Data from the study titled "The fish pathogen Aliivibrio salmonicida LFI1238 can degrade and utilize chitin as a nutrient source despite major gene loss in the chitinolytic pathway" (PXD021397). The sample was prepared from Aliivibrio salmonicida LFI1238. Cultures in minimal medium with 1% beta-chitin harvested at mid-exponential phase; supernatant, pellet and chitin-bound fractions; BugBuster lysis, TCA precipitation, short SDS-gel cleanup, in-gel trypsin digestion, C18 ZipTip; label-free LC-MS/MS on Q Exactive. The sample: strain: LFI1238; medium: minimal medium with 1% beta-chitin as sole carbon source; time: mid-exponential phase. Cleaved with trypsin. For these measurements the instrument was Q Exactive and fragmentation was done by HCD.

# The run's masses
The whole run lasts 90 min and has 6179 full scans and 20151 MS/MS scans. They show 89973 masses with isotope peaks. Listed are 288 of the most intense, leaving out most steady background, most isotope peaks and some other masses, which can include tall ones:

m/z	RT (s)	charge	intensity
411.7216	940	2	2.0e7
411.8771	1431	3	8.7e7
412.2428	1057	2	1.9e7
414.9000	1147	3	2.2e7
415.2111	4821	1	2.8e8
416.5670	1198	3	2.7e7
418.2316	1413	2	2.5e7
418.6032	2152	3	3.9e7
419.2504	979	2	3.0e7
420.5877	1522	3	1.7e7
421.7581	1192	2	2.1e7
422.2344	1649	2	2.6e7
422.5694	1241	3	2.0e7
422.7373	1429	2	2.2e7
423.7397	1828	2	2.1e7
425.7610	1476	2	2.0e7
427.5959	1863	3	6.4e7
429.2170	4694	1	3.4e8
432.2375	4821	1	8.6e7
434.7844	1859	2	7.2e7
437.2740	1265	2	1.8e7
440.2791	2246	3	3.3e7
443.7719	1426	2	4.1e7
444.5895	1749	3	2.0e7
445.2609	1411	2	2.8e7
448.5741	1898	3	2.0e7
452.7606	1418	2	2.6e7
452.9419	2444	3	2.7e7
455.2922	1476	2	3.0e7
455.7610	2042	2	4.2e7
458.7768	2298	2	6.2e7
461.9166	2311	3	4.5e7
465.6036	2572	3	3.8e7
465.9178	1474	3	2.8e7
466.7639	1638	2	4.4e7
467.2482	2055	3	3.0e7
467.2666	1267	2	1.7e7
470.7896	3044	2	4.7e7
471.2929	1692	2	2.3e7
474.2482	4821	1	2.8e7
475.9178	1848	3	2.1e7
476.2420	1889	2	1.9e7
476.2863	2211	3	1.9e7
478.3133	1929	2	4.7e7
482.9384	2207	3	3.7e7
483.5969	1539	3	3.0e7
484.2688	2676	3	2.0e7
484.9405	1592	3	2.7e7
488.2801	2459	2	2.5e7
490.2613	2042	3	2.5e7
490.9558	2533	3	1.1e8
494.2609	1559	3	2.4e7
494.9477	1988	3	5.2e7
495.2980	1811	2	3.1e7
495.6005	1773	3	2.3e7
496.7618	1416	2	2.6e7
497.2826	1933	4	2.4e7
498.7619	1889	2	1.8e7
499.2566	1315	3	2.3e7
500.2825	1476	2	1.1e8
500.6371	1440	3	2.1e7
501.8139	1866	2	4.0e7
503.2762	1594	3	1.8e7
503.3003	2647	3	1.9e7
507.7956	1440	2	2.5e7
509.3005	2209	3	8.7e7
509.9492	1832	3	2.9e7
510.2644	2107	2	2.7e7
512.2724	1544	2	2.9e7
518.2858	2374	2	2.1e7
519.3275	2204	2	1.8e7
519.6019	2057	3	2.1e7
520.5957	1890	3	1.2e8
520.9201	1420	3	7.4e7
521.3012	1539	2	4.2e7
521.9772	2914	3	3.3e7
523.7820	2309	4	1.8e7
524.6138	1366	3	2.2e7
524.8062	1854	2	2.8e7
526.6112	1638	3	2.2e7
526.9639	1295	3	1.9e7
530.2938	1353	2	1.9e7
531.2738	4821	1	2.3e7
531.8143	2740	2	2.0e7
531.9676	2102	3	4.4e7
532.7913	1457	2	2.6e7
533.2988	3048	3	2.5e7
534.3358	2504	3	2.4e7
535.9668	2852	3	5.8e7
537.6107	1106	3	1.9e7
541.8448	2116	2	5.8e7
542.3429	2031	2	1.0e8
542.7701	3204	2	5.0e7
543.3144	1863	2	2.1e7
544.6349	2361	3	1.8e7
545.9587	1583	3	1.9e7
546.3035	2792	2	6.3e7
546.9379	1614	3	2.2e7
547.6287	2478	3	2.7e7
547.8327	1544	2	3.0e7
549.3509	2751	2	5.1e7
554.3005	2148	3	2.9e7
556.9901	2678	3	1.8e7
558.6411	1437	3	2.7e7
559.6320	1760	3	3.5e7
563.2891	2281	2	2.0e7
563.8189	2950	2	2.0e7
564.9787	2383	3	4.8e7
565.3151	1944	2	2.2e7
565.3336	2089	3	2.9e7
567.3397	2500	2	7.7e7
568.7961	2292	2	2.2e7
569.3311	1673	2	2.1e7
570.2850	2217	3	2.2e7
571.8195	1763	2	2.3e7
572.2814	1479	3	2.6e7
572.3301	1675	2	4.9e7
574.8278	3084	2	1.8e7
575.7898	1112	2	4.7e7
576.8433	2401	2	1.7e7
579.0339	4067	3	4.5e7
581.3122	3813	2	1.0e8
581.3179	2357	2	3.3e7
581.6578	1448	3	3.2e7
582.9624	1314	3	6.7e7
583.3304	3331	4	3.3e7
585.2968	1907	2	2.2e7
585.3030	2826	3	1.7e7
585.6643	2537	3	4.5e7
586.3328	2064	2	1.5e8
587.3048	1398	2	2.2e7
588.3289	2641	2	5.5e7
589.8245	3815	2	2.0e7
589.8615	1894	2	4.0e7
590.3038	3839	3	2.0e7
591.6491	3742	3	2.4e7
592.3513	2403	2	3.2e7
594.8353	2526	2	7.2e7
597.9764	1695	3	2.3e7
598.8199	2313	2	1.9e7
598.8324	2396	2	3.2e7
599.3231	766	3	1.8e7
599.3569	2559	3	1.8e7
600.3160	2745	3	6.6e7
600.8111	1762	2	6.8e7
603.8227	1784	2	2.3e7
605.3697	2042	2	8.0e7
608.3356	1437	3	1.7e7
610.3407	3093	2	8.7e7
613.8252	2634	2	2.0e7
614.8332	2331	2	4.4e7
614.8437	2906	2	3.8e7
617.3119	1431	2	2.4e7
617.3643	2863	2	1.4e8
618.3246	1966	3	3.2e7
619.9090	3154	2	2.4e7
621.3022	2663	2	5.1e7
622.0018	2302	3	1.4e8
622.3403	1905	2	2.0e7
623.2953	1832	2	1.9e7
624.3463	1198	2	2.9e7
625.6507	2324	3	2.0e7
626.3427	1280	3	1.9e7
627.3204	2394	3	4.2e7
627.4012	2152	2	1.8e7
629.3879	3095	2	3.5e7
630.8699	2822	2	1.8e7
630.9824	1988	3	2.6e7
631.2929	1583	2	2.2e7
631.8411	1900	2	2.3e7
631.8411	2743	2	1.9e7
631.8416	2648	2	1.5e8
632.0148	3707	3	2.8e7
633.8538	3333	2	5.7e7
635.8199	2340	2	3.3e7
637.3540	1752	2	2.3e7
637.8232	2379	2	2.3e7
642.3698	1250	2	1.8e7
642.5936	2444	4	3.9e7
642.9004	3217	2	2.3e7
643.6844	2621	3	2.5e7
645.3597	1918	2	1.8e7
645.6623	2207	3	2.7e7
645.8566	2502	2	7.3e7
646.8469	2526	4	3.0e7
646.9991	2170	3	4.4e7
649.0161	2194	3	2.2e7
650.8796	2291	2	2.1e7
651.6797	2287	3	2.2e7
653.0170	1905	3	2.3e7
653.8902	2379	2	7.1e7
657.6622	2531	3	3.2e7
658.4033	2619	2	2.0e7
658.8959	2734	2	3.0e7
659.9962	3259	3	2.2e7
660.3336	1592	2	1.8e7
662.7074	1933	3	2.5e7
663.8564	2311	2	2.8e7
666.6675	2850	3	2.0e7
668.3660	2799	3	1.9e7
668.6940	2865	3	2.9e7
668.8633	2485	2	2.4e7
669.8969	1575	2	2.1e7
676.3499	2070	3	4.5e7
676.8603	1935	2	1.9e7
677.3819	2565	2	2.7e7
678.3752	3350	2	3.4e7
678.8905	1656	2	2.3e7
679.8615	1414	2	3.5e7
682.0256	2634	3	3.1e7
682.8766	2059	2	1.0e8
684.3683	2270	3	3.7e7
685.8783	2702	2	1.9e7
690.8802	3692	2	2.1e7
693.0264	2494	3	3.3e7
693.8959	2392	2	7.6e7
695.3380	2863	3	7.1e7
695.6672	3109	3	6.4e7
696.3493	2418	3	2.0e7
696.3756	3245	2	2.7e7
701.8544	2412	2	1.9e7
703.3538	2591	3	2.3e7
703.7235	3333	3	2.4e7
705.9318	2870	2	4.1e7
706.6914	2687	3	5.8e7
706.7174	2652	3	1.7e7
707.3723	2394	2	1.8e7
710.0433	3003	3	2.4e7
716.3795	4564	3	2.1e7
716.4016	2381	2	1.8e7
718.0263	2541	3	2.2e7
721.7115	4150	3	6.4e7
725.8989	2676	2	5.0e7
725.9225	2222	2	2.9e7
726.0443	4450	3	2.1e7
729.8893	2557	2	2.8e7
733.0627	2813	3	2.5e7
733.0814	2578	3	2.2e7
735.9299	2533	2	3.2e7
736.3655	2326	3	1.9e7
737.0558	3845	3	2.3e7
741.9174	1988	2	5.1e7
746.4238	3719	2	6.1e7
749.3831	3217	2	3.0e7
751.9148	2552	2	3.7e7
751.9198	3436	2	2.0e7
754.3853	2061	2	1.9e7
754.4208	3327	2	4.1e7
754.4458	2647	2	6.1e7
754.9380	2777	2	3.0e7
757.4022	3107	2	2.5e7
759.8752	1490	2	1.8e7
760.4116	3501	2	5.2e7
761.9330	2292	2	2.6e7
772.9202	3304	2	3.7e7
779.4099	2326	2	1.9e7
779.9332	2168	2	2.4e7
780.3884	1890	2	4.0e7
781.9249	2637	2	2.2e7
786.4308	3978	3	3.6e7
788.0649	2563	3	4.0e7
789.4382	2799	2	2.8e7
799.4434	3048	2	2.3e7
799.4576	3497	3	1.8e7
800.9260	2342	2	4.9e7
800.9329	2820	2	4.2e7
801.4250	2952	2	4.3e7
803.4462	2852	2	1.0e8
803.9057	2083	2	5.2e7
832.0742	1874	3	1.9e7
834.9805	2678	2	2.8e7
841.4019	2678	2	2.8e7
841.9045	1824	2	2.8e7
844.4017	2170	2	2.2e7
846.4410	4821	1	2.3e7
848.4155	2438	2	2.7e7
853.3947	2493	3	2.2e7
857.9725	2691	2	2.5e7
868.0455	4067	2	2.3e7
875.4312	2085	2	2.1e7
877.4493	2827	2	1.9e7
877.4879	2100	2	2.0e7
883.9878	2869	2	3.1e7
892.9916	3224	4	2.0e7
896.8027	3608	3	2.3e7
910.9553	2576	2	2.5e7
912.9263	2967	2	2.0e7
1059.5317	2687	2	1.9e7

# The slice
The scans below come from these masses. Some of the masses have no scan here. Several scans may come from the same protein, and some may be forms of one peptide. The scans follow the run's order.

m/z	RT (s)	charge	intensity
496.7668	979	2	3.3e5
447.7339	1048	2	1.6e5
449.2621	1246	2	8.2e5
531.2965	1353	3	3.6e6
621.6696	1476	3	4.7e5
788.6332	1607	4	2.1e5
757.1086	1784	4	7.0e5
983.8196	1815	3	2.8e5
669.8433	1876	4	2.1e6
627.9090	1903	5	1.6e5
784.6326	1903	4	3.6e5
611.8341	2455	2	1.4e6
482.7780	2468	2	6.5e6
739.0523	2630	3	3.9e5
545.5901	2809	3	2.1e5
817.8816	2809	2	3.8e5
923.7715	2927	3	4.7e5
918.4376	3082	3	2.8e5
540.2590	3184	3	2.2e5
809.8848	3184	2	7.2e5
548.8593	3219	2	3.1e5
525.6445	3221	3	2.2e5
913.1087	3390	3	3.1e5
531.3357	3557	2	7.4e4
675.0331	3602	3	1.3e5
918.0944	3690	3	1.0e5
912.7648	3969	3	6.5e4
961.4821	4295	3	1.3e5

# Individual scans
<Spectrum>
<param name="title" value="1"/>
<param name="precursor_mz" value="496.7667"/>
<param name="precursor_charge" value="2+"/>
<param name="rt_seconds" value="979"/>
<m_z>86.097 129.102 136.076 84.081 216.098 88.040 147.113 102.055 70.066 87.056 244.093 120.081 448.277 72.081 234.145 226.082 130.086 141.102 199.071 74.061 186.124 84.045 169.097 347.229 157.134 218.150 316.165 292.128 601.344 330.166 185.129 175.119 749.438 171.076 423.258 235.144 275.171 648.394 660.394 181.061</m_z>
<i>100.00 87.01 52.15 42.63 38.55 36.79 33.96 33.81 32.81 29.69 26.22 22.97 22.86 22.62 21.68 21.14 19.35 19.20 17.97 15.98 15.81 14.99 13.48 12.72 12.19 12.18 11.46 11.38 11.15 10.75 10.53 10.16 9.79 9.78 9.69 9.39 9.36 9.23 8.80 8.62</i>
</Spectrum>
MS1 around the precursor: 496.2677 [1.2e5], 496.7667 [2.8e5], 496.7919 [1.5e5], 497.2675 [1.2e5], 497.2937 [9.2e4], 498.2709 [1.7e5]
Proposed peptides:
1. NETSITLSK (secure)
Source protein: Lipoprotein (VSAL_I1975, B6EH78)
Identified fragments:
- L/I immonium, 86.097
- y1-18, 129.102
- K-17 immonium, 84.081
- a2, 216.098
- y1, 147.113
- E immonium, 102.055
- a1, 87.056
- b2, 244.093
- y4, 448.277
- y2, 234.145
- b2-18, 226.082
- y1-17, 130.086
- T immonium, 74.061
- E-18 immonium, 84.045
- y3, 347.229
- y7, 749.438
- y6, 648.394

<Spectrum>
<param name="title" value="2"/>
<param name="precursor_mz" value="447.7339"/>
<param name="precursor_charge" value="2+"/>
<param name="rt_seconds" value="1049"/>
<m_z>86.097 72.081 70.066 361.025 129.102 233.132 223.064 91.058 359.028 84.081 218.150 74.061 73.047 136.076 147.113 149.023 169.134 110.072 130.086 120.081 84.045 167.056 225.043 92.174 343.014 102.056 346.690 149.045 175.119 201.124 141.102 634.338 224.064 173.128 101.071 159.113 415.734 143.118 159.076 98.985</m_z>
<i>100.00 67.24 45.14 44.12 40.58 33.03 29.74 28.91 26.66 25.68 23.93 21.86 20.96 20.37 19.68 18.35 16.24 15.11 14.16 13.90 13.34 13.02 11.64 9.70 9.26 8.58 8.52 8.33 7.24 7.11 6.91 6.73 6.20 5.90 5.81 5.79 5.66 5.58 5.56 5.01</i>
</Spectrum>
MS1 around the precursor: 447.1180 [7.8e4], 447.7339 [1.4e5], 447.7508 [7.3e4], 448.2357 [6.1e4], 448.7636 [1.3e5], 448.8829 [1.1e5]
Proposed peptides:
1. M[Oxidation]ISLTDAK (favoured)
Source protein: Protein phosphatase CheZ (cheZ, B6EJB8), if the peptide is right
Identified fragments:
- L/I immonium, 86.097
- y1-18, 129.102
- a2, 233.132
- K-17 immonium, 84.081
- y2, 218.150
- T immonium, 74.061
- y1, 147.113
- y1-17, 130.086
- y2-17, 201.124
- y6, 634.338
- precursor-64(2+), 415.734

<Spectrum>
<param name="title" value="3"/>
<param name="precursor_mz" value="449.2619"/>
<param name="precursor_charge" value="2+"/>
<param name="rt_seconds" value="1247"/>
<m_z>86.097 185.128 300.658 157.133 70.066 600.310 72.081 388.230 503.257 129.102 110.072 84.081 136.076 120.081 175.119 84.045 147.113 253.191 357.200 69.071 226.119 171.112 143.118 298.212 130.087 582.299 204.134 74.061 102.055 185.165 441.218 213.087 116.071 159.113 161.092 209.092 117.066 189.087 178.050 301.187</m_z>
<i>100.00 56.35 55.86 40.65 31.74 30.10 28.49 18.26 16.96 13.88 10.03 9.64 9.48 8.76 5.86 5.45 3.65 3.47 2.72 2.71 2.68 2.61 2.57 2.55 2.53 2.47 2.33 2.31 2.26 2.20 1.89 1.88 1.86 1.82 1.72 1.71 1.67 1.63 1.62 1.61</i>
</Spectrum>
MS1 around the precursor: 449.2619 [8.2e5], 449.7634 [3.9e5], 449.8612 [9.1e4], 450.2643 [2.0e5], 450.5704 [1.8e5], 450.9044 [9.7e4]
Proposed peptides: none found

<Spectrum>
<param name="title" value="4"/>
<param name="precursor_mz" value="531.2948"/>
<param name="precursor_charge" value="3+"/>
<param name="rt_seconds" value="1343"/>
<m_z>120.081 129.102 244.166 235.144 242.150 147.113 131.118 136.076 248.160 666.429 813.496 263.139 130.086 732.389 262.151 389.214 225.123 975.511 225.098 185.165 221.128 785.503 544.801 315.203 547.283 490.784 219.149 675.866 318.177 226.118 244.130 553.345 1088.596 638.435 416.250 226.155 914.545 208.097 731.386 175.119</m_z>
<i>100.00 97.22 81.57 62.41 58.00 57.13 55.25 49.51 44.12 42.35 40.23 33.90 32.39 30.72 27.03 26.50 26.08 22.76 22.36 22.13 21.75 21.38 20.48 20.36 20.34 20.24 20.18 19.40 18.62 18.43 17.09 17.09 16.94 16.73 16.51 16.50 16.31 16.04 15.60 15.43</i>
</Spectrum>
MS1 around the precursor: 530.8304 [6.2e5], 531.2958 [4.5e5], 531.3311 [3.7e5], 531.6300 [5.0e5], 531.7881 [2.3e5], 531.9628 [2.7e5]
Proposed peptides:
1. LQYVIDKTEIAGNK (secure)
Source protein: Protein phosphatase CheZ (cheZ, B6EJB8)
Identified fragments:
- y1-18, 129.102
- b2, 242.150
- y1, 147.113
- Y immonium, 136.076
- y1-17, 130.086
- b6, 732.389
- y4, 389.214
- b2-17, 225.123
- y9, 975.511
- y10(2+), 544.801
- y12(2+), 675.866
- y3, 318.177
- y2-17, 244.130
- y10, 1088.596
- y13-17(2+), 731.386
Probable second peptide in the scan: RVPVTLFTK (2+), giving y2 248.160, b5 553.345, b6 666.429, b7 813.496, b8 914.545

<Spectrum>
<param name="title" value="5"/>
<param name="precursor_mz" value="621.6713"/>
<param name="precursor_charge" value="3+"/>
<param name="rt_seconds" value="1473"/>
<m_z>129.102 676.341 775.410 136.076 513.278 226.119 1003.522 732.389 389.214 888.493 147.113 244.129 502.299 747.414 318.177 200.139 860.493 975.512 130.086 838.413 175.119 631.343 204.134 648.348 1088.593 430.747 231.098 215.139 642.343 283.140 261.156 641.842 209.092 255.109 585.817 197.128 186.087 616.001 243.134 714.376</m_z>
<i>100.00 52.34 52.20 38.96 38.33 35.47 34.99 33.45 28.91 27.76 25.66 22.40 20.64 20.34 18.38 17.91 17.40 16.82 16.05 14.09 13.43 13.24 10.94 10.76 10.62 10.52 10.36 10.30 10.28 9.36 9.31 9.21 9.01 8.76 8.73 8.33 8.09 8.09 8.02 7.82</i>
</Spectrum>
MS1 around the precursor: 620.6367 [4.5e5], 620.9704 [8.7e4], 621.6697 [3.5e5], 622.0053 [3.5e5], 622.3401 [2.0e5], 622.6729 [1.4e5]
Relative to scan 4, the neutral mass is about 271.13 Da heavier. Recurring here: that scan's y1, y3, y4, y9 and y10. Shifted by that mass: that scan's b2 to 513.278 (b4 here), b6 to 1003.522 (b8 here).
Proposed peptides:
1. DRLQYVIDKTEIAGNK (secure)
Source protein: Protein phosphatase CheZ (cheZ, B6EJB8)
Identified fragments:
- y1-18, 129.102
- b5, 676.341
- b6, 775.410
- Y immonium, 136.076
- b4, 513.278
- b8, 1003.522
- y7, 732.389
- y4, 389.214
- b7, 888.493
- y1, 147.113
- y2-17, 244.129
- y5, 502.299
- a6, 747.414
- y3, 318.177
- a7, 860.493
- y9, 975.512
- y1-17, 130.086
- y6, 631.343
- a5, 648.348
- y10, 1088.593
- y8(2+), 430.747
- int. TE, 231.098
- int. EI-28, 215.139
- y2, 261.156
- b2-17, 255.109
- y11-17(2+), 585.817
- precursor-17(3+), 616.001
- int. EI, 243.134
- y7-18, 714.376

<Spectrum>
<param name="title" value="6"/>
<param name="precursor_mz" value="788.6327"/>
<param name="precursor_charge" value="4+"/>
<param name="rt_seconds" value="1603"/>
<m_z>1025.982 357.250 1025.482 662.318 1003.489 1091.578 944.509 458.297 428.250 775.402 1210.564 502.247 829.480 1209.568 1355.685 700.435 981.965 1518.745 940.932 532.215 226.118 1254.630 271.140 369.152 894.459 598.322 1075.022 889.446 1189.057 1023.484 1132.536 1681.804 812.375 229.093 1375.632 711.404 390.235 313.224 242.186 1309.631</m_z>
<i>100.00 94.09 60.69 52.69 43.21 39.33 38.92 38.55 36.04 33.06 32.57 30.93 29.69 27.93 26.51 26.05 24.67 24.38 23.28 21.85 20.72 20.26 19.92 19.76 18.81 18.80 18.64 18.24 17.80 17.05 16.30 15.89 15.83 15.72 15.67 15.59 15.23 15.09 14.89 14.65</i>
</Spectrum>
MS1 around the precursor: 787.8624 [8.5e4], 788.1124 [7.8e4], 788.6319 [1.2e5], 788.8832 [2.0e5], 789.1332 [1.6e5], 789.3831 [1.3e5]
Proposed peptides:
1. KLADSM[Oxidation]INNVSGSHYYTYFDENKTPIK (secure)
Source protein: Lipoprotein (VSAL_I1975, B6EH78)
Identified fragments:
- y17(2+) iso1, 1025.982
- y3, 357.250
- y17(2+), 1025.482
- b6, 662.318
- b9, 1003.489
- y9, 1091.578
- y8, 944.509
- y4, 458.297
- b4, 428.250
- b7, 775.402
- b9(2+), 502.247
- y7, 829.480
- y11, 1355.685
- y6, 700.435
- y16(2+), 981.965
- y12, 1518.745
- b17-17(2+), 940.932
- y10, 1254.630
- int. SGSH, 369.152
- b6-64, 598.322
- y18(2+), 1075.022
- b8, 889.446
- y20(2+), 1189.057
- y13, 1681.804
- int. NN, 229.093
- b7-64, 711.404
- b3, 313.224
- b2, 242.186

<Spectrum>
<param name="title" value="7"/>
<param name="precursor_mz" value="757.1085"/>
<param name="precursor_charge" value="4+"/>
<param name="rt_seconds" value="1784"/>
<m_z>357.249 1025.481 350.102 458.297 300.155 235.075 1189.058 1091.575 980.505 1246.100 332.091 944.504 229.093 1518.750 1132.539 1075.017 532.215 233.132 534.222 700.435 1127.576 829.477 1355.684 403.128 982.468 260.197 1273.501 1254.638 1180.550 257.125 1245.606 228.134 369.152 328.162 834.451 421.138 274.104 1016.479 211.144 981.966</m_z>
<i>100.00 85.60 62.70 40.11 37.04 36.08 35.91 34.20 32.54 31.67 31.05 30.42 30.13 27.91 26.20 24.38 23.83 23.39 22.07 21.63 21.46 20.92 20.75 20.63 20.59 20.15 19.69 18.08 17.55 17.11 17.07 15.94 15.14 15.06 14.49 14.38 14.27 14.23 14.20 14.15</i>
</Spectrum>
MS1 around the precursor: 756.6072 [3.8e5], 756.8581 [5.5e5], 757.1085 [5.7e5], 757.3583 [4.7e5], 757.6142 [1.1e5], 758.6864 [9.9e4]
Proposed peptides:
1. LADSM[Oxidation]INNVSGSHYYTYFDENKTPIK at M+2 (probable)
Source protein: Lipoprotein (VSAL_I1975, B6EH78)
Identified fragments:
- y3, 357.249
- y17(2+), 1025.481
- int. DSM[Oxidation], 350.102
- y4, 458.297
- b3, 300.155
- int. SM[Oxidation], 235.075
- y20(2+), 1189.058
- y9, 1091.575
- y21(2+) iso1, 1246.100
- int. DSM[Oxidation]-18, 332.091
- y8, 944.504
- int. NN, 229.093
- y12, 1518.750
- y18(2+), 1075.017
- b5, 534.222
- y6, 700.435
- y7, 829.477
- y11, 1355.684
- y16(2+) iso1, 982.468
- y2, 260.197
- y10, 1254.638
- y20-17(2+), 1180.550
- y21(2+), 1245.606
- int. IN, 228.134
- int. SGSH, 369.152
- int. NNV, 328.162
- int. ADSM[Oxidation], 421.138
- int. ADS, 274.104
- y17-18(2+), 1016.479
- int. PI, 211.144
- y16(2+), 981.966

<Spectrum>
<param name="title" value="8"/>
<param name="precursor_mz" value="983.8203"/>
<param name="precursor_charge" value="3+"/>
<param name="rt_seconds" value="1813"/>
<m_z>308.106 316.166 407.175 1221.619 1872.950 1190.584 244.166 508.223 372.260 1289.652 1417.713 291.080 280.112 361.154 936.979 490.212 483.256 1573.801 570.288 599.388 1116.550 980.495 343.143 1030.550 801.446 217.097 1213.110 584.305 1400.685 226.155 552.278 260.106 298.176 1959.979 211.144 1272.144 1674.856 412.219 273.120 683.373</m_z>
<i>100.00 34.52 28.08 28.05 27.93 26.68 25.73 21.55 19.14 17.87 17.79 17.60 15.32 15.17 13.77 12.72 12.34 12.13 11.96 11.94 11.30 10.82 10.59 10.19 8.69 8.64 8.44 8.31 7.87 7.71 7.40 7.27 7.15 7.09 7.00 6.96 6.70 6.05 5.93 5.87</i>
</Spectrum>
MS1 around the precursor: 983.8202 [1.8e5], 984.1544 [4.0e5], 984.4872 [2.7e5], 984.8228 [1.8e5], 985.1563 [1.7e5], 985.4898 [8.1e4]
Proposed peptides:
1. FC[Carbamidomethyl]VTPISNASPTTGVQVC[Carbamidomethyl]TQSDQVKPK (secure)
Source protein: Lipoprotein (VSAL_I1820, B6ENL4)
Identified fragments:
- b2, 308.106
- b3, 407.175
- y23(2+), 1221.619
- y17, 1872.950
- y10, 1190.584
- y2, 244.166
- b4, 508.223
- y3, 372.260
- y11, 1289.652
- y12, 1417.713
- a2, 280.112
- int. C[Carbamidomethyl]VT, 361.154
- y17(2+), 936.979
- b4-18, 490.212
- int. PISNA, 483.256
- y14, 1573.801
- int. PISNAS, 570.288
- y5, 599.388
- y21(2+), 1116.550
- y18(2+), 980.495
- int. C[Carbamidomethyl]VT-18, 343.143
- y9, 1030.550
- y7, 801.446
- y23-17(2+), 1213.110
- int. PTTGVQ, 584.305
- y12-17, 1400.685
- y2-18, 226.155
- int. C[Carbamidomethyl]V, 260.106
- int. VTP, 298.176
- y18, 1959.979
- int. PI, 211.144
- y24(2+), 1272.144
- y15, 1674.856
- int. PISN, 412.219
- int. SNA, 273.120

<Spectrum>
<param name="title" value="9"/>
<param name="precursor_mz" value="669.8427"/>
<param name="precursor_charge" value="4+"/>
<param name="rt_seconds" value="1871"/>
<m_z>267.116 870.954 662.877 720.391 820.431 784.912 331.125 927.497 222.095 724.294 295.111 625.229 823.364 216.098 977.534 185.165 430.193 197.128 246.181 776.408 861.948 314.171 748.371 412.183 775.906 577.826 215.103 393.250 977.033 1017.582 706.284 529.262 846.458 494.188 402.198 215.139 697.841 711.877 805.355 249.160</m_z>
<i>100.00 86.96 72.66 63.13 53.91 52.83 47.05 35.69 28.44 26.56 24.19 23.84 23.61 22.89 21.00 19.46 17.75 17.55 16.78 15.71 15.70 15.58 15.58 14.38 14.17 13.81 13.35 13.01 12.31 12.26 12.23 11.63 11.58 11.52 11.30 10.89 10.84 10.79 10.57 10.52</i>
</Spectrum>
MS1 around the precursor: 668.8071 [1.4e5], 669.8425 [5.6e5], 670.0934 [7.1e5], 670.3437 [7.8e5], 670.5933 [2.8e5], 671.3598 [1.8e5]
Proposed peptides: no peptide assigned

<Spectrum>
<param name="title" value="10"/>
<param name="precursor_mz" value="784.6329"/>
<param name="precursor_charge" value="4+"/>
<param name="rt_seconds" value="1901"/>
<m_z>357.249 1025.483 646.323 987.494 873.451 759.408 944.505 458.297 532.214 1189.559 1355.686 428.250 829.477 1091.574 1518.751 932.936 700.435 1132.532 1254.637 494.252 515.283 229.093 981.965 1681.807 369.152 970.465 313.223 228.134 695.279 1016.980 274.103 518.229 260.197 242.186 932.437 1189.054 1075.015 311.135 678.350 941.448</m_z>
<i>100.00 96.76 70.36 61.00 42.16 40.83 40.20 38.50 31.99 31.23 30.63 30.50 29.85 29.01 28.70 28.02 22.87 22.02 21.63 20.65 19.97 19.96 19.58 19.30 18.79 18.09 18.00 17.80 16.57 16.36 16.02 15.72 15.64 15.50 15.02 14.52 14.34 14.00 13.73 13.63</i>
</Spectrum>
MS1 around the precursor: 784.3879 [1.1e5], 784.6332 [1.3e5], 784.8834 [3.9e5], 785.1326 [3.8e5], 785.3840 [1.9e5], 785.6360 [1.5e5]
Compared with scan 6, the neutral mass is about 16.00 Da lighter. Shared peaks include that scan's y10, y11, y12, y13, y16(2+), y17(2+), y18(2+) and y20(2+). Moved by the same mass, divided by the ion's charge: that scan's b6 to 646.323, b7 to 759.408, b8 to 873.451, b9 to 987.494, b9(2+) to 494.252.
Proposed peptides:
1. KLADSMINNVSGSHYYTYFDENKTPIK (secure)
Source protein: Lipoprotein (VSAL_I1975, B6EH78)
Identified fragments:
- y3, 357.249
- y17(2+), 1025.483
- b6, 646.323
- b9, 987.494
- b8, 873.451
- b7, 759.408
- y8, 944.505
- y4, 458.297
- y20(2+) iso1, 1189.559
- y11, 1355.686
- b4, 428.250
- y7, 829.477
- y9, 1091.574
- y12, 1518.751
- b17-17(2+), 932.936
- y6, 700.435
- y10, 1254.637
- b9(2+), 494.252
- b5, 515.283
- int. NN, 229.093
- y16(2+), 981.965
- y13, 1681.807
- int. SGSH, 369.152
- b9-17, 970.465
- b3, 313.223
- int. IN, 228.134
- int. ADS, 274.103
- y2, 260.197
- b2, 242.186
- b17-18(2+), 932.437
- y20(2+), 1189.054
- y18(2+), 1075.015
- y11(2+), 678.350
- b17(2+), 941.448

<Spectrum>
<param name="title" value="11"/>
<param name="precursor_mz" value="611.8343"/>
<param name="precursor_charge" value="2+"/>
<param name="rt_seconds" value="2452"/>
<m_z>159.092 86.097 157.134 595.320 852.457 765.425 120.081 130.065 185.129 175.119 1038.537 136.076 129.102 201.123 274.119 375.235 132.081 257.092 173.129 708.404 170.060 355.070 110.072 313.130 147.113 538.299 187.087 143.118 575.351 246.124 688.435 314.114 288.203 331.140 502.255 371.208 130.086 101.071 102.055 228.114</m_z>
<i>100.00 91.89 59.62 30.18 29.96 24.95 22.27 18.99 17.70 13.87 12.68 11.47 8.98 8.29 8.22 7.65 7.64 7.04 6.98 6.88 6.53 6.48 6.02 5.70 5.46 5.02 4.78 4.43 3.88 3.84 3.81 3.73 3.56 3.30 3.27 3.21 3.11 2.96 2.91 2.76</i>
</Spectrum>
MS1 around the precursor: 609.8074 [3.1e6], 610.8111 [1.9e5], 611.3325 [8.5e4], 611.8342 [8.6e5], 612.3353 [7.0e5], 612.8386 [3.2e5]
Proposed peptides:
1. AIWSGIGYSLR (secure)
Source protein: Lipoprotein (VSAL_I1820, B6ENL4)
Identified fragments:
- W immonium, 159.092
- L/I immonium, 86.097
- a2, 157.134
- y5, 595.320
- y8, 852.457
- y7, 765.425
- b2, 185.129
- y1, 175.119
- y9, 1038.537
- Y immonium, 136.076
- int. SL, 201.123
- int. WS, 274.119
- y3, 375.235
- int. SL-28, 173.129
- y6, 708.404
- int. WSG-18, 313.130
- y4, 538.299
- int. WS-28, 246.124
- y2, 288.203
- int. WSG, 331.140
- b3, 371.208

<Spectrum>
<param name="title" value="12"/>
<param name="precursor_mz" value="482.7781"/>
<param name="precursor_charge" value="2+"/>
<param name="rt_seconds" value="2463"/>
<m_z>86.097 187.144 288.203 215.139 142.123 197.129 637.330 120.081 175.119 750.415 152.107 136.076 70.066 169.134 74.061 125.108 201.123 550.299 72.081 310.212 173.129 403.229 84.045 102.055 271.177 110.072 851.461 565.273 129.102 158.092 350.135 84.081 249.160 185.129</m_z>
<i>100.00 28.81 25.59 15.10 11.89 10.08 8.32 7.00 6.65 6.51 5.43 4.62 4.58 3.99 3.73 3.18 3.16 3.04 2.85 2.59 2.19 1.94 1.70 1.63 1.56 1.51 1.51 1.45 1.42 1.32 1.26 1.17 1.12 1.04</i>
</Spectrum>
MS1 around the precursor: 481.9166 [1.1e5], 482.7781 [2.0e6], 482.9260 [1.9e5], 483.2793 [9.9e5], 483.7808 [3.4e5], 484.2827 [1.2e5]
Proposed peptides:
1. LTLSFDLR (secure)
Source protein: Lipoprotein (VSAL_I1975, B6EH78)
Identified fragments:
- L/I immonium, 86.097
- a2, 187.144
- y2, 288.203
- b2, 215.139
- b2-18, 197.129
- y5, 637.330
- F immonium, 120.081
- y1, 175.119
- y6, 750.415
- T immonium, 74.061
- int. LS, 201.123
- y4, 550.299
- b3-18, 310.212
- int. LS-28, 173.129
- y3, 403.229
- y2-17, 271.177
- y7, 851.461
- y1-17, 158.092
- int. SFD, 350.135

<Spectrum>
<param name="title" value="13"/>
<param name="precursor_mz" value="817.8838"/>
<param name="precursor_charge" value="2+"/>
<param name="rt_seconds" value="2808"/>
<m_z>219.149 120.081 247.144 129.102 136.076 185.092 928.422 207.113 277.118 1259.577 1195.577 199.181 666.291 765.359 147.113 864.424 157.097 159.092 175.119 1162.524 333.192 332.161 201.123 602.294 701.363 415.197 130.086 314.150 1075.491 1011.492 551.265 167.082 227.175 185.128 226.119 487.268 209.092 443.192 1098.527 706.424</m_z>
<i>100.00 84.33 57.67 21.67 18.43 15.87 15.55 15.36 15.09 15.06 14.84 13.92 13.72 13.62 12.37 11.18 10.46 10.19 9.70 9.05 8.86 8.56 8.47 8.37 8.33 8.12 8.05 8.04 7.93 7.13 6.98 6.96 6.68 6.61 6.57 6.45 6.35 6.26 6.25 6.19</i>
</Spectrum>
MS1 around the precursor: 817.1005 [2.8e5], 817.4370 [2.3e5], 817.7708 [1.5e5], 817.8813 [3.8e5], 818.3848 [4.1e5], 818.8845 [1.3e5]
Proposed peptides:
1. VFEPSFYVDM[Oxidation]AWK (secure)
Source protein: Lipoprotein (VSAL_I1975, B6EH78)
Identified fragments:
- a2, 219.149
- F immonium, 120.081
- b2, 247.144
- y1-18, 129.102
- Y immonium, 136.076
- int. PS, 185.092
- y7, 928.422
- int. FE, 277.118
- y10, 1259.577
- y10-64, 1195.577
- y5, 666.291
- y6, 765.359
- y1, 147.113
- y7-64, 864.424
- int. PS-28, 157.097
- W immonium, 159.092
- y9, 1162.524
- y2, 333.192
- int. PSF, 332.161
- y5-64, 602.294
- y6-64, 701.363
- y1-17, 130.086
- int. PSF-18, 314.150
- y8, 1075.491
- y8-64, 1011.492
- y4, 551.265
- int. PS-18, 167.082
- y4-64, 487.268
- y9-64, 1098.527

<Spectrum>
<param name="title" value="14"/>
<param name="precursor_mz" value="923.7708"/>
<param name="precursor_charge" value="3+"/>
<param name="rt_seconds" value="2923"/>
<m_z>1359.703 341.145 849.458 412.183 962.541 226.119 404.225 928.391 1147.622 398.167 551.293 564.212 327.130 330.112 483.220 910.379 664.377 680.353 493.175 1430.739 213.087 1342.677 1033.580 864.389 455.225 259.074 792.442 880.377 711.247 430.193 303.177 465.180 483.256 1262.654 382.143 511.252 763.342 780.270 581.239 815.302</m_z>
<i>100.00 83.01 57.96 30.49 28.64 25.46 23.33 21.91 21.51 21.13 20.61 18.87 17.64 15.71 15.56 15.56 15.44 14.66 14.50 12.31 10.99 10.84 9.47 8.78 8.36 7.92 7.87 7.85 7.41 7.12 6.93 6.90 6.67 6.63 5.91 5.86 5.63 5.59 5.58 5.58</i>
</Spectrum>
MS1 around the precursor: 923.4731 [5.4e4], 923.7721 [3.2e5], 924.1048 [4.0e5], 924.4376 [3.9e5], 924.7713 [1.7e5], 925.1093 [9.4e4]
Proposed peptides:
1. QM[Oxidation]AYAM[Oxidation]SLPQDAAPDNALGQLFTQR (secure)
Source protein: Lipoprotein (VSAL_I1975, B6EH78)
Identified fragments:
- y12, 1359.703
- int. PQD, 341.145
- y7, 849.458
- int. PQDA, 412.183
- y8, 962.541
- int. PQ, 226.119
- y3, 404.225
- b8, 928.391
- y10, 1147.622
- int. APDN, 398.167
- y4, 551.293
- b5-17, 564.212
- int. PDN, 327.130
- b3-17, 330.112
- int. PQDAA, 483.220
- b8-18, 910.379
- y5, 664.377
- y12(2+), 680.353
- b4-17, 493.175
- y13, 1430.739
- int. PD, 213.087
- y12-17, 1342.677
- y9, 1033.580
- b8-64, 864.389
- b2-17, 259.074
- y6, 792.442
- b6-17, 711.247
- y2, 303.177
- y11, 1262.654
- int. M[Oxidation]AY, 382.143
- int. PDNAL, 511.252
- b5, 581.239
- b7, 815.302

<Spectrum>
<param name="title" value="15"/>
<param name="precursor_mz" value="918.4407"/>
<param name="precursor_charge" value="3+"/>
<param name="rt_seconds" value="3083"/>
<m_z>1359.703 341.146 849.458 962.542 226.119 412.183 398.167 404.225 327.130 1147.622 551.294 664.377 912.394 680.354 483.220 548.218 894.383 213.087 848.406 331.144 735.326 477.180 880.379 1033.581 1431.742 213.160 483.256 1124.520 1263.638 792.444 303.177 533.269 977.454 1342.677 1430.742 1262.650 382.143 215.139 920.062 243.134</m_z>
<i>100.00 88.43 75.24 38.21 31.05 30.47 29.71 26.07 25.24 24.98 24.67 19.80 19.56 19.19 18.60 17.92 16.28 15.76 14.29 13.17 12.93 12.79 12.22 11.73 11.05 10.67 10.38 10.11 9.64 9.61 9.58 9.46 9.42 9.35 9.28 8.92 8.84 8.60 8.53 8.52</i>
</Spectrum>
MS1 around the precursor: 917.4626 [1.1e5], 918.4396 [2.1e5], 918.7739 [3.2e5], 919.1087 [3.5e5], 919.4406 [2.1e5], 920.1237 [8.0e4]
Against scan 14, this peptide measures about 15.99 Da lighter. Recurring here: that scan's y7, y8, y9, y10, y11, y12, y12(2+) and y13. Moved by the same mass: scan 14's b8 to 912.394.
Proposed peptides:
1. QMAYAM[Oxidation]SLPQDAAPDNALGQLFTQR (secure)
Source protein: Lipoprotein (VSAL_I1975, B6EH78)
Identified fragments:
- y12, 1359.703
- int. PQD, 341.146
- y7, 849.458
- y8, 962.542
- int. PQ, 226.119
- int. PQDA, 412.183
- int. APDN, 398.167
- y3, 404.225
- int. PDN, 327.130
- y10, 1147.622
- y4, 551.294
- y5, 664.377
- b8, 912.394
- y12(2+), 680.354
- int. PQDAA, 483.220
- b5-17, 548.218
- b8-18, 894.383
- int. PD, 213.087
- b3, 331.144
- b4-17, 477.180
- y9, 1033.581
- y13 iso1, 1431.742
- y6, 792.444
- y2, 303.177
- y12-17, 1342.677
- y13, 1430.742
- y11, 1262.650
- int. YAM[Oxidation], 382.143

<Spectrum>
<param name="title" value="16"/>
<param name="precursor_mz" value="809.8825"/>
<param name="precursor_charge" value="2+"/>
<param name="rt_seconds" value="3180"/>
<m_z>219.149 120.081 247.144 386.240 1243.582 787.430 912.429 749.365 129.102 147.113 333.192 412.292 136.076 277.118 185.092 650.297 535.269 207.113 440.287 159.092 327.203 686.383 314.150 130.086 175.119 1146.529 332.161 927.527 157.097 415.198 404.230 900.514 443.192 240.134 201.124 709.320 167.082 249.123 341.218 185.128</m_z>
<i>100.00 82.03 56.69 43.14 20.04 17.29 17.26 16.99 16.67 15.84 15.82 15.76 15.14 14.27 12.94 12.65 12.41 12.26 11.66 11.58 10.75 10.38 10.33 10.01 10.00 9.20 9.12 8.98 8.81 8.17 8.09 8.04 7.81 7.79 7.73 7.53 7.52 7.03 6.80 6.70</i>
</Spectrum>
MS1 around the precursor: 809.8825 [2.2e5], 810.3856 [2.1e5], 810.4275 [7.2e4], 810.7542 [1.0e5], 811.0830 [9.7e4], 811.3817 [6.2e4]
Compared with scan 13, this peptide measures about 16.00 Da lighter. Shared peaks include that scan's b2, y1 and y2. Moved by the same mass: scan 13's y4 to 535.269, y5 to 650.297, y6 to 749.365, y7 to 912.429, y9 to 1146.529.
Proposed peptides:
1. VFEPSFYVDMAWK (secure)
Source protein: Lipoprotein (VSAL_I1975, B6EH78)
Identified fragments:
- a2, 219.149
- F immonium, 120.081
- b2, 247.144
- y10, 1243.582
- y7, 912.429
- y6, 749.365
- y1-18, 129.102
- y1, 147.113
- y2, 333.192
- Y immonium, 136.076
- int. FE, 277.118
- int. PS, 185.092
- y5, 650.297
- y4, 535.269
- W immonium, 159.092
- int. PSF-18, 314.150
- y1-17, 130.086
- y9, 1146.529
- int. PSF, 332.161
- int. PS-28, 157.097
- y3, 404.230
- int. PSFYVD, 709.320
- int. PS-18, 167.082
- int. FE-28, 249.123

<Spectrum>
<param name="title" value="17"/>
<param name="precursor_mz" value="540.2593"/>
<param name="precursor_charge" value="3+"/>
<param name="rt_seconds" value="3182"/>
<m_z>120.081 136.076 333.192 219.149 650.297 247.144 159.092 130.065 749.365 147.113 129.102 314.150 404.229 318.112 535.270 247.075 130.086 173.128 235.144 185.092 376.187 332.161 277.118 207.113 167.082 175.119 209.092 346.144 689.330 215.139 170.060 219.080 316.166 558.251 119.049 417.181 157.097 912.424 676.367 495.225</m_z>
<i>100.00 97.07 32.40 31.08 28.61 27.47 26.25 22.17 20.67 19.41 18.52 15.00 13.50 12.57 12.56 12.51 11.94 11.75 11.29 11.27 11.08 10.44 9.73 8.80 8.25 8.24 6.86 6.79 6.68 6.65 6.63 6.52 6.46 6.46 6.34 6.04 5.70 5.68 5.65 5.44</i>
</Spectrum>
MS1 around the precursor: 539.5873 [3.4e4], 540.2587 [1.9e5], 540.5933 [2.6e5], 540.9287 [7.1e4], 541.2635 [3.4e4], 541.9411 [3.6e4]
Same neutral mass as scan 16, in a different charge state and at about the same time. Recurring here: that scan's b2, y1, y2, y3, y4, y5, y6 and y7.
Proposed peptides:
1. VFEPSFYVDMAWK (secure)
Source protein: Lipoprotein (VSAL_I1975, B6EH78)
Identified fragments:
- F immonium, 120.081
- Y immonium, 136.076
- y2, 333.192
- a2, 219.149
- y5, 650.297
- b2, 247.144
- W immonium, 159.092
- y6, 749.365
- y1, 147.113
- y1-18, 129.102
- int. PSF-18, 314.150
- y3, 404.229
- int. DMA, 318.112
- y4, 535.270
- int. DM, 247.075
- y1-17, 130.086
- int. PS, 185.092
- b3, 376.187
- int. PSF, 332.161
- int. FE, 277.118
- int. PS-18, 167.082
- int. VDM, 346.144
- b6-18, 689.330
- int. DM-28, 219.080
- y2-17, 316.166
- int. VDMA, 417.181
- int. PS-28, 157.097
- y7, 912.424
- int. PSFY, 495.225

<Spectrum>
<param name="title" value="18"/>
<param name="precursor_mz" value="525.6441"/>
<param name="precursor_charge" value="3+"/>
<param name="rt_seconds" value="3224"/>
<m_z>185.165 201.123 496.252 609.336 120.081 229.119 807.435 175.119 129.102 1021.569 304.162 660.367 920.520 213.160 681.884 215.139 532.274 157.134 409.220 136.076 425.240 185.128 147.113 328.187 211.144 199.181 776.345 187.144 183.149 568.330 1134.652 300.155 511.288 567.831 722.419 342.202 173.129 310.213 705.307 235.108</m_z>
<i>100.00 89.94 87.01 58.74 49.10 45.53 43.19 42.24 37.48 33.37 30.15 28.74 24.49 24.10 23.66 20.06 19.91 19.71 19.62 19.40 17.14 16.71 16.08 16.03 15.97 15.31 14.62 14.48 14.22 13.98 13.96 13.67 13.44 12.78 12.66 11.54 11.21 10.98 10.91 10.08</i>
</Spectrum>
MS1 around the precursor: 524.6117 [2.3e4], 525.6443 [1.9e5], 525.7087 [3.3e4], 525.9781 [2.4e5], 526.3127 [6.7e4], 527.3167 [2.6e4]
Proposed peptides:
1. LVDILTLFKVEER (secure)
Source protein: Protein phosphatase CheZ (cheZ, B6EJB8)
Identified fragments:
- a2, 185.165
- int. DI-28, 201.123
- F immonium, 120.081
- int. DI, 229.119
- y6, 807.435
- y1, 175.119
- y8, 1021.569
- y2, 304.162
- y5, 660.367
- y7, 920.520
- b2, 213.160
- y11(2+), 681.884
- int. LT, 215.139
- y4, 532.274
- b3, 328.187
- int. LT-28, 187.144
- y9(2+) iso1, 568.330
- y9, 1134.652
- y8(2+), 511.288
- y9(2+), 567.831
- y12-18(2+), 722.419
- int. DIL, 342.202

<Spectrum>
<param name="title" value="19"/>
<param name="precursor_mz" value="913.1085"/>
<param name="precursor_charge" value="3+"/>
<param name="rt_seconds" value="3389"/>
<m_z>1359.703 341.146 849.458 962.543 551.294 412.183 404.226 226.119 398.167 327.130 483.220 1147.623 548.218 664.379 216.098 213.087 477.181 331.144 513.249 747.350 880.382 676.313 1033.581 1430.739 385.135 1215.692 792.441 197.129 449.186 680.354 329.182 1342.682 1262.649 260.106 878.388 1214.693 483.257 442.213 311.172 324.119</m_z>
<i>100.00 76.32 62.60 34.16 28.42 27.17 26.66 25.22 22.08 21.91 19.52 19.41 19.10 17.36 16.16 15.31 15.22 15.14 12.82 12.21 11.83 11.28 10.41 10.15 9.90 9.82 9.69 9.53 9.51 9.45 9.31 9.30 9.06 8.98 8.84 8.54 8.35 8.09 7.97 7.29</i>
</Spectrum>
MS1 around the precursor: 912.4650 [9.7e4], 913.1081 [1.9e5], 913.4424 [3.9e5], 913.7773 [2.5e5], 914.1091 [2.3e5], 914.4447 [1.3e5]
Against scan 15, the neutral mass is about 16.00 Da lighter. Shared peaks include that scan's y7, y8, y9, y10, y11, y12, y12(2+) and y13.
Proposed peptides:
1. QMAYAMSLPQDAAPDNALGQLFTQR (secure)
Source protein: Lipoprotein (VSAL_I1975, B6EH78)
Identified fragments:
- y12, 1359.703
- int. PQD, 341.146
- y7, 849.458
- y8, 962.543
- y4, 551.294
- int. PQDA, 412.183
- y3, 404.226
- int. PQ, 226.119
- int. APDN, 398.167
- int. PDN, 327.130
- int. PQDAA, 483.220
- y10, 1147.623
- b5-17, 548.218
- y5, 664.379
- int. PD, 213.087
- b4-17, 477.181
- b3, 331.144
- y9, 1033.581
- y13, 1430.739
- y6, 792.441
- y12(2+), 680.354
- y12-17, 1342.682
- y11, 1262.649
- b2, 260.106
- b8-18, 878.388

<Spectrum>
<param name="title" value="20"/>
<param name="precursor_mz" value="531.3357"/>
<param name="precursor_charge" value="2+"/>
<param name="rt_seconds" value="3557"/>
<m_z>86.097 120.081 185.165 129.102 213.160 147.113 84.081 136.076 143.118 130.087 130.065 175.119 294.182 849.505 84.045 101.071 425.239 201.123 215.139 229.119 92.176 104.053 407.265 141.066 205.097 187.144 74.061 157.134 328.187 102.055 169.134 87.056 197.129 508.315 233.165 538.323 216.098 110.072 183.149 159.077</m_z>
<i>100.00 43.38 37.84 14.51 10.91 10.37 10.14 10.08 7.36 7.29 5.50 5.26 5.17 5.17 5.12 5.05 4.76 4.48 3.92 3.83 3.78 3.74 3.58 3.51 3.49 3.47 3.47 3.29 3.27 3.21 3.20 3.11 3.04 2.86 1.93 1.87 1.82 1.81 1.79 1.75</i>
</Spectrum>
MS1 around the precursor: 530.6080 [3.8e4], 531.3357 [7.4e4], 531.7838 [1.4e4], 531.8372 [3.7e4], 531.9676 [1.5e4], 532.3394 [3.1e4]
Compared with scan 18, the neutral mass is about 513.25 Da lighter. Shared peaks include scan 18's b2 and b3. Moved by the same mass: scan 18's y5 to 147.113 (y1 here), y6 to 294.182 (y2 here), y7 to 407.265 (y3 here), y8 to 508.315 (y4 here).
Proposed peptides:
1. LVDILTLFK (secure)
Source protein: Protein phosphatase CheZ (cheZ, B6EJB8)
Identified fragments:
- L/I immonium, 86.097
- F immonium, 120.081
- a2, 185.165
- y1-18, 129.102
- b2, 213.160
- y1, 147.113
- K-17 immonium, 84.081
- y1-17, 130.087
- y2, 294.182
- y7, 849.505
- int. DI-28, 201.123
- int. LT, 215.139
- int. DI, 229.119
- y3, 407.265
- int. LT-28, 187.144
- T immonium, 74.061
- b3, 328.187
- int. LT-18, 197.129
- y4, 508.315

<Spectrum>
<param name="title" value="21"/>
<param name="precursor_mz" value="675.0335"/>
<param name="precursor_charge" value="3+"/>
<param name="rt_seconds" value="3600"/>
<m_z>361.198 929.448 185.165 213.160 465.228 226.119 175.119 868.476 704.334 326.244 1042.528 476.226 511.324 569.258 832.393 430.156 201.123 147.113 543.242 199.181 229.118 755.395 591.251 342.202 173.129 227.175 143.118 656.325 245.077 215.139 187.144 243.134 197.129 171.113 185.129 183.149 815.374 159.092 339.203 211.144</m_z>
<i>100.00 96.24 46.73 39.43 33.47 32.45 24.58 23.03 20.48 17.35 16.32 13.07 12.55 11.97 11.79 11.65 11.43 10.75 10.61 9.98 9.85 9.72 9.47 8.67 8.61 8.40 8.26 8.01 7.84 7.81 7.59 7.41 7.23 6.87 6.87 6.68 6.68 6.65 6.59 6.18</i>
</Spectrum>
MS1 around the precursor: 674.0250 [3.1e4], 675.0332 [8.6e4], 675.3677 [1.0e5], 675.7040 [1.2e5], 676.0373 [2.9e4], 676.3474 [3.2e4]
Proposed peptides:
1. VIIIDEQGILPQLDDWR (secure)
Source protein: Lipoprotein (VSAL_I1296, B6EK31)
Identified fragments:
- y2, 361.198
- y7, 929.448
- a2, 185.165
- b2, 213.160
- y7(2+), 465.228
- int. PQ, 226.119
- y1, 175.119
- b8, 868.476
- y5, 704.334
- b3, 326.244
- y8, 1042.528
- y3, 476.226
- int. PQLDD, 569.258
- y6, 832.393
- int. DEQG, 430.156
- int. ID-28, 201.123
- int. II-28, 199.181
- int. ID, 229.118
- y4, 591.251
- int. IID, 342.202
- int. II, 227.175
- int. GI-28, 143.118
- int. DE, 245.077
- int. GI, 171.113
- int. LP-28, 183.149
- y6-17, 815.374
- W immonium, 159.092
- int. LPQ, 339.203
- int. LP, 211.144

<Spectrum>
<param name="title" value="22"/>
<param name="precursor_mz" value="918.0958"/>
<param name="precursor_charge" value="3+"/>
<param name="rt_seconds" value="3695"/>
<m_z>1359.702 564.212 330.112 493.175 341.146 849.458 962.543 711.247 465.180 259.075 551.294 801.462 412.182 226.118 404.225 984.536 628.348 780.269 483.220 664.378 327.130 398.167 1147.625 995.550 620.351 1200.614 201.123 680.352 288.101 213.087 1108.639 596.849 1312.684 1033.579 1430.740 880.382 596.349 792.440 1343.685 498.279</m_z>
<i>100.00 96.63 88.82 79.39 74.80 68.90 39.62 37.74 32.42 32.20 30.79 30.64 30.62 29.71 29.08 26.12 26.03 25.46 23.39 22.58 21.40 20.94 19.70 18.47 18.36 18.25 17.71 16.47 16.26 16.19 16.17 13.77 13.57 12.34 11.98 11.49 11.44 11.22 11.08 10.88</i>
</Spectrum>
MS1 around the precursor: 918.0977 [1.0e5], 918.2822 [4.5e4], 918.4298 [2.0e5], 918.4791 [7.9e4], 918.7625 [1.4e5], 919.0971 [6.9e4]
Compared with scan 15, this peptide measures about 1.03 Da lighter. The peaks in common include scan 15's y6, y7, y8, y9, y10, y12, y12(2+) and y13. Shifted by that mass: that scan's b3 to 330.112.
Proposed peptides:
1. [Gln->pyro-Glu]-QM[Oxidation]AYAM[Oxidation]SLPQDAAPDNALGQLFTQR (secure)
Source protein: Lipoprotein (VSAL_I1975, B6EH78)
Identified fragments:
- y12, 1359.702
- b5, 564.212
- b3, 330.112
- b4, 493.175
- int. PQD, 341.146
- y7, 849.458
- y8, 962.543
- b6, 711.247
- a4, 465.180
- b2, 259.075
- y4, 551.294
- int. PQDA, 412.182
- int. PQ, 226.118
- y3, 404.225
- b7-18, 780.269
- int. PQDAA, 483.220
- y5, 664.378
- int. PDN, 327.130
- int. APDN, 398.167
- y10, 1147.625
- int. SL, 201.123
- y12(2+), 680.352
- int. PD, 213.087
- y9, 1033.579
- y13, 1430.740
- y6, 792.440

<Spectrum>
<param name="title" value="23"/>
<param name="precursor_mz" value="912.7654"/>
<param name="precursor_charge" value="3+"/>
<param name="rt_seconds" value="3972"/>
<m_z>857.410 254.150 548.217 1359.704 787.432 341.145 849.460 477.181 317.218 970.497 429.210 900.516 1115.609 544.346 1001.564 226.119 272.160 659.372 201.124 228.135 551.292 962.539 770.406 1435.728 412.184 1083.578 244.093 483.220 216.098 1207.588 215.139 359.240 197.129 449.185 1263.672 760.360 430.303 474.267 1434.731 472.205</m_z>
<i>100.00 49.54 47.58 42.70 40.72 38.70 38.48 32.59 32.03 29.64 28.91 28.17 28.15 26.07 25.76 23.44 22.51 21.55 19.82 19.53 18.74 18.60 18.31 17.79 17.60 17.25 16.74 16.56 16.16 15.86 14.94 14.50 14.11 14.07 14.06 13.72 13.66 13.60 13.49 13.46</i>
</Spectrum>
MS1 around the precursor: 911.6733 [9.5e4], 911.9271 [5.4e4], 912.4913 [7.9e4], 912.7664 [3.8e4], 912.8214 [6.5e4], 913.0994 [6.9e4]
Compared with scan 22, this peptide measures about 15.99 Da lighter. Shared peaks include scan 22's y4, y7, y8 and y12. Shifted by that mass: that scan's b4 to 477.181, b5 to 548.217.
Proposed peptides:
1. [Gln->pyro-Glu]-QMAYAM[Oxidation]SLPQDAAPDNALGQLFTQR (probable)
Source protein: Lipoprotein (VSAL_I1975, B6EH78)
Identified fragments:
- b5, 548.217
- y12, 1359.704
- y7, 849.460
- b4, 477.181
- y4, 551.292
- y8, 962.539
- a4, 449.185

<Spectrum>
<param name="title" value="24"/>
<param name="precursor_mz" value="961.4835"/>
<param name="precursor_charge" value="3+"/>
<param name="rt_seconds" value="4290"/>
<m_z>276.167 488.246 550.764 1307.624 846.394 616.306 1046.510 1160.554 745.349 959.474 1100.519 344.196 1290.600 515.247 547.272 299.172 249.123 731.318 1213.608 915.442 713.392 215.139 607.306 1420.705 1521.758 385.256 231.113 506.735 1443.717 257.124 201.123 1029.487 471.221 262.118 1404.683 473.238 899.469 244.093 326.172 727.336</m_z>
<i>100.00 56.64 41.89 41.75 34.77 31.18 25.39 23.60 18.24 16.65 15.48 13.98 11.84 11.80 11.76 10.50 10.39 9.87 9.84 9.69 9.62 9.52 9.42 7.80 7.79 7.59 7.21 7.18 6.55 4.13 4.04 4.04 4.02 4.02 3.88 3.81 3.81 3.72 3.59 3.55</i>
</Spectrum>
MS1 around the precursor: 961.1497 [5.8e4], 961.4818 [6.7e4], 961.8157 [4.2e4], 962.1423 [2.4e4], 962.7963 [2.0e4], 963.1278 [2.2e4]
Proposed peptides:
1. NTKEEELANALFTIFNSLTEQPDTR at M+1 (secure)
Source protein: Lipoprotein (VSAL_I1296, B6EK31)
Identified fragments:
- y2, 276.167
- y4, 488.246
- b10(2+), 550.764
- y11, 1307.624
- y7, 846.394
- y5, 616.306
- y9, 1046.510
- y10, 1160.554
- y6, 745.349
- y8, 959.474
- b10, 1100.519
- b3, 344.196
- y11-17, 1290.600
- b9(2+), 515.247
- int. LAN, 299.172
- int. FT, 249.123
- b6, 731.318
- b11, 1213.608
- b8, 915.442
- int. TI, 215.139
- b11(2+), 607.306
- y12, 1420.705
- y13, 1521.758
- int. FT-18, 231.113
- b9-17(2+), 506.735
- b13-18, 1443.717
- int. ANA, 257.124
- int. SL, 201.123
- b9, 1029.487
- y4-17, 471.221
- int. FN, 262.118
- b4, 473.238
- y6-18, 727.336

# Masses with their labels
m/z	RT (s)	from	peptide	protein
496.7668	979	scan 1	NETSITLSK	Lipoprotein (B6EH78)
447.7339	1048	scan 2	M[Oxidation]ISLTDAK (uncertain)	cheZ, if the peptide is right
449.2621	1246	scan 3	unlabelled	-
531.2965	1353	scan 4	LQYVIDKTEIAGNK	cheZ
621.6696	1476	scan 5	DRLQYVIDKTEIAGNK	cheZ
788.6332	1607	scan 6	KLADSM[Oxidation]INNVSGSHYYTYFDENKTPIK	Lipoprotein (B6EH78)
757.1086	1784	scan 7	LADSM[Oxidation]INNVSGSHYYTYFDENKTPIK at M+2	Lipoprotein (B6EH78)
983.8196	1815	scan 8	FC[Carbamidomethyl]VTPISNASPTTGVQVC[Carbamidomethyl]TQSDQVKPK	Lipoprotein (B6ENL4)
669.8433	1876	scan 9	unlabelled	-
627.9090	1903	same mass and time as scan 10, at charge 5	KLADSMINNVSGSHYYTYFDENKTPIK	Lipoprotein (B6EH78)
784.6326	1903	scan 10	KLADSMINNVSGSHYYTYFDENKTPIK	Lipoprotein (B6EH78)
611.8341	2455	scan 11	AIWSGIGYSLR	Lipoprotein (B6ENL4)
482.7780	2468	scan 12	LTLSFDLR	Lipoprotein (B6EH78)
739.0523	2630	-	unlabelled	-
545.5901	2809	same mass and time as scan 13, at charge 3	VFEPSFYVDM[Oxidation]AWK	Lipoprotein (B6EH78)
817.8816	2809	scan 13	VFEPSFYVDM[Oxidation]AWK	Lipoprotein (B6EH78)
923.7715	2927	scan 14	QM[Oxidation]AYAM[Oxidation]SLPQDAAPDNALGQLFTQR	Lipoprotein (B6EH78)
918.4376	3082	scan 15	QMAYAM[Oxidation]SLPQDAAPDNALGQLFTQR	Lipoprotein (B6EH78)
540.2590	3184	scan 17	VFEPSFYVDMAWK	Lipoprotein (B6EH78)
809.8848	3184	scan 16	VFEPSFYVDMAWK	Lipoprotein (B6EH78)
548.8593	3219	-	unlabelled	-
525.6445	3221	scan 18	LVDILTLFKVEER	cheZ
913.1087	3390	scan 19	QMAYAMSLPQDAAPDNALGQLFTQR	Lipoprotein (B6EH78)
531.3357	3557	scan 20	LVDILTLFK	cheZ
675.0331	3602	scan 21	VIIIDEQGILPQLDDWR	Lipoprotein (B6EK31)
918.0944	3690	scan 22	[Gln->pyro-Glu]-QM[Oxidation]AYAM[Oxidation]SLPQDAAPDNALGQLFTQR	Lipoprotein (B6EH78)
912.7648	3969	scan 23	[Gln->pyro-Glu]-QMAYAM[Oxidation]SLPQDAAPDNALGQLFTQR	Lipoprotein (B6EH78)
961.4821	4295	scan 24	NTKEEELANALFTIFNSLTEQPDTR at M+1	Lipoprotein (B6EK31)

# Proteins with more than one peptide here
- Scans 1, 6, 7, 10, 12, 13, 14, 15, 16, 17, 19, 22 and 23: 6 peptides of Lipoprotein (VSAL_I1975, B6EH78). These scans cover residues 74-100, 116-123, 139-160 and 179-203 of its 220 residues.
- Scans 4, 5, 18 and 20: 4 peptides of Protein phosphatase CheZ (cheZ, B6EJB8). These scans cover residues 74-89 and 184-196 of its 239 residues. Scan 2 may belong here too.
- Scans 8 and 11: 2 peptides of Lipoprotein (VSAL_I1820, B6ENL4). These scans cover residues 204-230 and 656-666 of its 699 residues.
- Scans 21 and 24: 2 peptides of Lipoprotein (VSAL_I1296, B6EK31). These scans cover residues 281-297 and 380-404 of its 465 residues.